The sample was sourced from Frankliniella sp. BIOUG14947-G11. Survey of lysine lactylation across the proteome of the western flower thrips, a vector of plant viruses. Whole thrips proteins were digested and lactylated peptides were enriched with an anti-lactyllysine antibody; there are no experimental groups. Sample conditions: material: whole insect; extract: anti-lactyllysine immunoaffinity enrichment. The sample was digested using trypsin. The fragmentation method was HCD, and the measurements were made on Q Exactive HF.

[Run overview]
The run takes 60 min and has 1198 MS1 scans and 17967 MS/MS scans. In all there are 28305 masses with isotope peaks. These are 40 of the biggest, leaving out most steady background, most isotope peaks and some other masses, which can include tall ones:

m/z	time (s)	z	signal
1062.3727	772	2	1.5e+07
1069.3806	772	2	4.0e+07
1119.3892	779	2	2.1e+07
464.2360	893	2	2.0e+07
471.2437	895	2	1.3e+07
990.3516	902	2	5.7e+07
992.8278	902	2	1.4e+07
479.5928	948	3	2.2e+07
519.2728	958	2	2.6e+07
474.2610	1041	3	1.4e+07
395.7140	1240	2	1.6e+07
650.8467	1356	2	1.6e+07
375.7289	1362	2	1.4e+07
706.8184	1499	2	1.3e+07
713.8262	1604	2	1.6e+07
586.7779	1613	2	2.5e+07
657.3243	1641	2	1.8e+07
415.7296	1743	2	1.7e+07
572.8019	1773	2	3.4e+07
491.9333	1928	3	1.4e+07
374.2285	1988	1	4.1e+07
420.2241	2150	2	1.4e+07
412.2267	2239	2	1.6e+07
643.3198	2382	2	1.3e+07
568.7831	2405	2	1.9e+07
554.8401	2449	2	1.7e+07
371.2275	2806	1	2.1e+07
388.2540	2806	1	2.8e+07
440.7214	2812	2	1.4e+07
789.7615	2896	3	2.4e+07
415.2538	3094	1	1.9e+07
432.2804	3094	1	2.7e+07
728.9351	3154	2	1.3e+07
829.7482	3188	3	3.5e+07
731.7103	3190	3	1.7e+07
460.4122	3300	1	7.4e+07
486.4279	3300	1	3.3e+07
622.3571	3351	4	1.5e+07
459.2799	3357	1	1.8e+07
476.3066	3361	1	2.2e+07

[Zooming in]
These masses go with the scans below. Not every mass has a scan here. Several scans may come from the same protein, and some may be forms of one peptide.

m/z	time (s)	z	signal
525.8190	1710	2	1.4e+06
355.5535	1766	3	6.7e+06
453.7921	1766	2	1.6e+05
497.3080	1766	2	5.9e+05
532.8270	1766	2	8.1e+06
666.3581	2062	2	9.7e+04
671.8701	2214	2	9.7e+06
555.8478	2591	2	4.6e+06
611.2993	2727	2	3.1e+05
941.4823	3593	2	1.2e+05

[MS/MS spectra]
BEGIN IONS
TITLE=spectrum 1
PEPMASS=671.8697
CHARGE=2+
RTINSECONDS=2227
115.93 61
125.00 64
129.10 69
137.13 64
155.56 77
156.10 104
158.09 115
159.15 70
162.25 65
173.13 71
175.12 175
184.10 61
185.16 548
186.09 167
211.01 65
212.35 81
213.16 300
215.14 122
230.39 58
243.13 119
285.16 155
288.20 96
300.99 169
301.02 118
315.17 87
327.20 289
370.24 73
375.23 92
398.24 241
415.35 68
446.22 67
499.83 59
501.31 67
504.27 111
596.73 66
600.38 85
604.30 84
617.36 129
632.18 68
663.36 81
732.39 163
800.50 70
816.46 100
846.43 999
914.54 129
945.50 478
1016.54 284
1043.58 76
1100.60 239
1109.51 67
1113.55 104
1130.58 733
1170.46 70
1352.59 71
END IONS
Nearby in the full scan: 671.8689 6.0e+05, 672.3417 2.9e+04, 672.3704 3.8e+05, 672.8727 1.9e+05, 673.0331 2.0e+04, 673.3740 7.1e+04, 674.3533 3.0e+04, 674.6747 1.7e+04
Matched peaks:
mz,ion
846.43,y6
1130.58,y9
185.16,a2
945.50,y7
213.16,b2
327.20,b3
1016.54,y8
398.24,b4
175.12,y1
186.09,internal NA
732.39,y5
285.16,internal VNA
617.36,y4
215.14,internal IE-CO
243.13,internal IE
158.09,y1-NH3
504.27,y3
1113.55,y9-NH3
375.23,y2
370.24,a4
Leading candidate: LVNAVNDIEK[Lactyl]R
Probability: 0.90
Protein: arginine kinase (LOC113213340, A0A9C6WRU5, Frankliniella occidentalis)

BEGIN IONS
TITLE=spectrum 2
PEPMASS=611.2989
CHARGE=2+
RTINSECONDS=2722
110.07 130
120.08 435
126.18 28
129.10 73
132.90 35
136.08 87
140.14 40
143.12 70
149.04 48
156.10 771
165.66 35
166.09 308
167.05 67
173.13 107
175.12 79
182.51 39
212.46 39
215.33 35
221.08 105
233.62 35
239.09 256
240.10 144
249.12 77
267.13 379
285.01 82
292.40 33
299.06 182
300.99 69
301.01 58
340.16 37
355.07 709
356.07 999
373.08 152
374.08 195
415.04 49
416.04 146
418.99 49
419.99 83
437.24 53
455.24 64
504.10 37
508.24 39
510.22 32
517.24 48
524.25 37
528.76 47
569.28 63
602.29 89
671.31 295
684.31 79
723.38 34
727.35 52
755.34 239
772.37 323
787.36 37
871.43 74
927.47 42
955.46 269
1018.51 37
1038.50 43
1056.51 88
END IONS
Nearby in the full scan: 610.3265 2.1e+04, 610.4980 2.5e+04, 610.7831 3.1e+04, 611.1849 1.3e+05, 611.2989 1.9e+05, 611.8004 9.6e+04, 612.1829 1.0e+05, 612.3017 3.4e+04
Matched peaks:
mz,ion
120.08,immonium F
267.13,y2
166.09,y1
955.46,b8
755.34,b7
110.07,immonium H
602.29,parent-H2O^2+
1056.51,b9
684.31,b6
249.12,y2-H2O
143.12,a2
455.24,b4
569.28,b5
727.35,a7
517.24,y8-H2O^2+
528.76,b9^2+
1038.50,b9-H2O
927.47,a8
Leading candidate: GIFHNDAK[Lactyl]TF
Probability: 0.90
Protein: arginine kinase (LOC113213340, A0A9C6WRU5, Frankliniella occidentalis)

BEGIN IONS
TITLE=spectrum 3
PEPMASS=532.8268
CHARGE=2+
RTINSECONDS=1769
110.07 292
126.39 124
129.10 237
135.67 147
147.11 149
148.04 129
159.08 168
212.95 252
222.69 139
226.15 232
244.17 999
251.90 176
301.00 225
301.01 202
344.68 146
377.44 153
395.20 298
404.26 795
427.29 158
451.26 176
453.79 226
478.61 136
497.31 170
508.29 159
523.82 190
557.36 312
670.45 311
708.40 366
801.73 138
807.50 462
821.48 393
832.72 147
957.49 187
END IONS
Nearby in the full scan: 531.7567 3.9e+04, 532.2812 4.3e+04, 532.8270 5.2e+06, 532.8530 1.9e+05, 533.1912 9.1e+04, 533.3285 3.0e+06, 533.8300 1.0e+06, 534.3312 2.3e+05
Matched peaks:
mz,ion
244.17,y2
404.26,y6^2+
807.50,y6
821.48,b7
708.40,b6
557.36,y4
670.45,y5
395.20,b4
110.07,immonium H
129.10,y1-H2O
226.15,y2-H2O
453.79,y7^2+
523.82,parent-H2O^2+
451.26,b8-NH3^2+
497.31,y8^2+
159.08,b2
508.29,b5
427.29,internal IK[Lactyl]L
147.11,y1
Leading candidate: ASVHIK[Lactyl]LPK
Probability: 0.90
Protein: arginine kinase (LOC113213340, A0A9C6WRU5, Frankliniella occidentalis)

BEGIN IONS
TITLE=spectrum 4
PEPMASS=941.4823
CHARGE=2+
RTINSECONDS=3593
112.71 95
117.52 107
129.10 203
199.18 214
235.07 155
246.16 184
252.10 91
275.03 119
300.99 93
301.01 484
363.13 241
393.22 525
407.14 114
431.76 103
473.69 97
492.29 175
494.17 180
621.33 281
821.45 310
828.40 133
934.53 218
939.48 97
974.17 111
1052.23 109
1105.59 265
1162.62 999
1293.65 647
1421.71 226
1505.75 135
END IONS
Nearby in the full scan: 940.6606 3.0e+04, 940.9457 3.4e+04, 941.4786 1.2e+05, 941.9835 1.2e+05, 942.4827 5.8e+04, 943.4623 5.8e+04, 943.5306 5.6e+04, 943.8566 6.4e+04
Matched peaks:
mz,ion
1162.62,y10
1293.65,y11
393.22,y3
821.45,y6
621.33,y5
1105.59,y9
363.13,internal SM[Oxidation]Q
1421.71,y12
934.53,y7
199.18,a2
246.16,y2
494.17,internal SM[Oxidation]QM
492.29,y4
235.07,internal SM[Oxidation]
828.40,y14^2+
407.14,internal M[Oxidation]QM
Leading candidate: LISM[Oxidation]QMGGNLK[Lactyl]EVFAR
Probability: 0.90
Protein: arginine kinase (LOC113213340, A0A9C6WRU5, Frankliniella occidentalis)

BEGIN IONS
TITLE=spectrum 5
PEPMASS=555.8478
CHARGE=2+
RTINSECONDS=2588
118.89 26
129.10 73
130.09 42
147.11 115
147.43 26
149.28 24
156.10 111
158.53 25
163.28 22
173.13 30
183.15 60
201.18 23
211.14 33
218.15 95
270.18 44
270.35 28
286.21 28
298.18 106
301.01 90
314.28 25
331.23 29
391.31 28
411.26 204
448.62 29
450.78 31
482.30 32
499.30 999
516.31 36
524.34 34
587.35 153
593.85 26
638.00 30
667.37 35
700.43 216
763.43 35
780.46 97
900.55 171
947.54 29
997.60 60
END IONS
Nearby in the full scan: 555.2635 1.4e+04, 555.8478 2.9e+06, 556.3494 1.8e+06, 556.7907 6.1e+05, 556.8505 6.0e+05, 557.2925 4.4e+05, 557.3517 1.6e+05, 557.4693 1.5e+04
Matched peaks:
mz,ion
499.30,y9^2+
700.43,y7
411.26,b3
900.55,y8
587.35,y6
147.11,y1
298.18,internal PK[Lactyl]
780.46,b7
218.15,y2
129.10,y1-H2O
997.60,y9
183.15,a2
270.18,internal PK[Lactyl]-CO
130.09,y1-NH3
516.31,y5
763.43,b7-NH3
667.37,internal PK[Lactyl]LAAN
524.34,b4
211.14,b2
482.30,internal PK[Lactyl]LA
450.78,y8^2+
331.23,y3
Leading candidate: LPK[Lactyl]LAANLAK
Probability: 0.90
Protein: arginine kinase (LOC113213340, A0A9C6WRU5, Frankliniella occidentalis)

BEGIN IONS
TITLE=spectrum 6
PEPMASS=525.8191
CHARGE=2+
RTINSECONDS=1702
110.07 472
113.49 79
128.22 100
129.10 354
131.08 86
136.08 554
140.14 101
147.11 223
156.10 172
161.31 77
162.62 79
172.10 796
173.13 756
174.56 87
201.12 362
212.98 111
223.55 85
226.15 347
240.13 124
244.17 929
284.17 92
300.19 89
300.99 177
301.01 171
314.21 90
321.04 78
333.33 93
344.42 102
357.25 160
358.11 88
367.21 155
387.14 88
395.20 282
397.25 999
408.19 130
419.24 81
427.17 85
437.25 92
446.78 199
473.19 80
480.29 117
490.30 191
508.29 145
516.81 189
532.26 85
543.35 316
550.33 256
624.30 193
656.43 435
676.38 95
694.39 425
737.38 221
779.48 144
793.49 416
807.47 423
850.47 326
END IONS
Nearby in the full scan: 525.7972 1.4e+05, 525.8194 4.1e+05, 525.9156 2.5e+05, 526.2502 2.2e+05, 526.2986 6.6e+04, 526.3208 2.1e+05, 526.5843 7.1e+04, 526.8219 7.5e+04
Against scan 3, this peptide measures about 14.02 Da lighter. Recurring here: that scan's b4, b5, y1 and y2. Moved by the same mass: that scan's b6 to 694.39, b7 to 807.47, y4 to 543.35, y5 to 656.43, y6 to 793.49.
Matched peaks:
mz,ion
397.25,y6^2+
244.17,y2
110.07,immonium H
656.43,y5
694.39,b6
807.47,b7
793.49,y6
129.10,y1-H2O
226.15,y2-H2O
543.35,y4
395.20,b4
550.33,internal HIK[Carboxymethyl]L
147.11,y1
446.78,y7^2+
490.30,y8^2+
516.81,parent-H2O^2+
357.25,y3
367.21,a4
508.29,b5
779.48,a7
240.13,b3-H2O
480.29,a5
676.38,b6-H2O
437.25,internal HIK[Carboxymethyl]
300.19,internal IK[Carboxymethyl]
131.08,a2
Leading candidate: ASVHIK[Carboxymethyl]LPK
Probability: 0.75
Protein: arginine kinase (LOC113213340, A0A9C6WRU5, Frankliniella occidentalis), if the peptide is right

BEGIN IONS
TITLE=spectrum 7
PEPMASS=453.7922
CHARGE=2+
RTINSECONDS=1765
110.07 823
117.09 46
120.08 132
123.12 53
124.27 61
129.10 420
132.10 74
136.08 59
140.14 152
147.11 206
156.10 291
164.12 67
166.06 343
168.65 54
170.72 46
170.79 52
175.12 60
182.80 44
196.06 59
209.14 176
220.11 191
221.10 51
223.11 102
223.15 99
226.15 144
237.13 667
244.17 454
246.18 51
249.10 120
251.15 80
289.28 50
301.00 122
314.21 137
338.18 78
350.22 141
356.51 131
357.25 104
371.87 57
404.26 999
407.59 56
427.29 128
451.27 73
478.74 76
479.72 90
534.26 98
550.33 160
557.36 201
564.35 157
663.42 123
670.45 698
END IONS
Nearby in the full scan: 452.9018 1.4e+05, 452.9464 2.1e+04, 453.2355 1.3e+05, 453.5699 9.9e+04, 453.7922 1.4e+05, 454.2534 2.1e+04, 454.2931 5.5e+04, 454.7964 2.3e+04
Against scan 3, this peptide measures about 158.07 Da lighter. The two peak together, so the shorter may have broken off the longer in the ion source. Shared peaks include scan 3's y1, y2, y4, y5 and y6^2+. Moved by the same mass: that scan's b4 to 237.13 (b2 here), b5 to 350.22 (b3 here), b6 to 550.33 (b4 here), b7 to 663.42 (b5 here).
Matched peaks:
mz,ion
404.26,y6^2+
110.07,immonium H
670.45,y5
237.13,b2
244.17,y2
129.10,y1-H2O
147.11,y1
557.36,y4
209.14,a2
550.33,b4
564.35,internal HIK[Lactyl]L
226.15,y2-H2O
350.22,b3
314.21,internal IK[Lactyl]
427.29,internal IK[Lactyl]L
663.42,b5
357.25,y3
223.15,internal HI-CO
251.15,internal HI
451.27,internal HIK[Lactyl]
Leading candidate: VHIK[Lactyl]LPK
Probability: 0.90
Protein: arginine kinase (LOC113213340, A0A9C6WRU5, Frankliniella occidentalis)

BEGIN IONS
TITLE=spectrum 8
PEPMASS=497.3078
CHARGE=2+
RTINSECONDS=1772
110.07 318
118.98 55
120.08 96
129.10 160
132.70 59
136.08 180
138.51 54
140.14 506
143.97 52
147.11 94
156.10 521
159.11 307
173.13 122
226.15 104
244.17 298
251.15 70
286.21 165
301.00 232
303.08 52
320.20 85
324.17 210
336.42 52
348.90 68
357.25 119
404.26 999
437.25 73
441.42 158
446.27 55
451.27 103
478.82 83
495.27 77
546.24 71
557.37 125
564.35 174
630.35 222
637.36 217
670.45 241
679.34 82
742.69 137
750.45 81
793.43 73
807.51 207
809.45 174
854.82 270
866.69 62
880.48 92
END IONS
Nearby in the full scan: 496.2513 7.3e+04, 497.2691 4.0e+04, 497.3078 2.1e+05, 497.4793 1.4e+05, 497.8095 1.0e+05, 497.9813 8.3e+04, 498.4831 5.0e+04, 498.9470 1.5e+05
Compared with scan 3, this peptide measures about 71.04 Da lighter. The two peak together, so the shorter may have broken off the longer in the ion source. Shared peaks include that scan's y1, y2, y4, y5, y6 and y6^2+. Shifted by that mass: scan 3's b4 to 324.17 (b3 here), b5 to 437.25 (b4 here), b6 to 637.36 (b5 here), b7 to 750.45 (b6 here).
Matched peaks:
mz,ion
404.26,y6^2+
110.07,immonium H
159.11,a2
244.17,y2
670.45,y5
637.36,b5
324.17,b3
807.51,y6
564.35,internal HIK[Lactyl]L
129.10,y1-H2O
557.37,y4
357.25,y3
226.15,y2-H2O
451.27,internal HIK[Lactyl]
147.11,y1
750.45,b6
437.25,b4
251.15,internal HI
Leading candidate: SVHIK[Lactyl]LPK
Probability: 0.90
Protein: arginine kinase (LOC113213340, A0A9C6WRU5, Frankliniella occidentalis)

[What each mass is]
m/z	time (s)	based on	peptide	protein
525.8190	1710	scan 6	ASVHIK[Carboxymethyl]LPK (uncertain)	arginine kinase (A0A9C6WRU5), if the peptide is right
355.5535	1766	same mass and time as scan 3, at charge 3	ASVHIK[Lactyl]LPK	arginine kinase (A0A9C6WRU5)
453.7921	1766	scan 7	VHIK[Lactyl]LPK	arginine kinase (A0A9C6WRU5)
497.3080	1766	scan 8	SVHIK[Lactyl]LPK	arginine kinase (A0A9C6WRU5)
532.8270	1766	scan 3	ASVHIK[Lactyl]LPK	arginine kinase (A0A9C6WRU5)
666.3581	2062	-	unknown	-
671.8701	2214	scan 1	LVNAVNDIEK[Lactyl]R	arginine kinase (A0A9C6WRU5)
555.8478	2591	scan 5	LPK[Lactyl]LAANLAK	arginine kinase (A0A9C6WRU5)
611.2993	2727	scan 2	GIFHNDAK[Lactyl]TF	arginine kinase (A0A9C6WRU5)
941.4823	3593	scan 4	LISM[Oxidation]QMGGNLK[Lactyl]EVFAR	arginine kinase (A0A9C6WRU5)

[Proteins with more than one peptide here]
- Scans 1, 2, 3, 4, 5, 7 and 8: 7 peptides of arginine kinase (LOC113213340, A0A9C6WRU5, Frankliniella occidentalis). These scans cover residues 237-246, 258-284 and 309-324 of its 384 residues. Scan 6 may belong here too.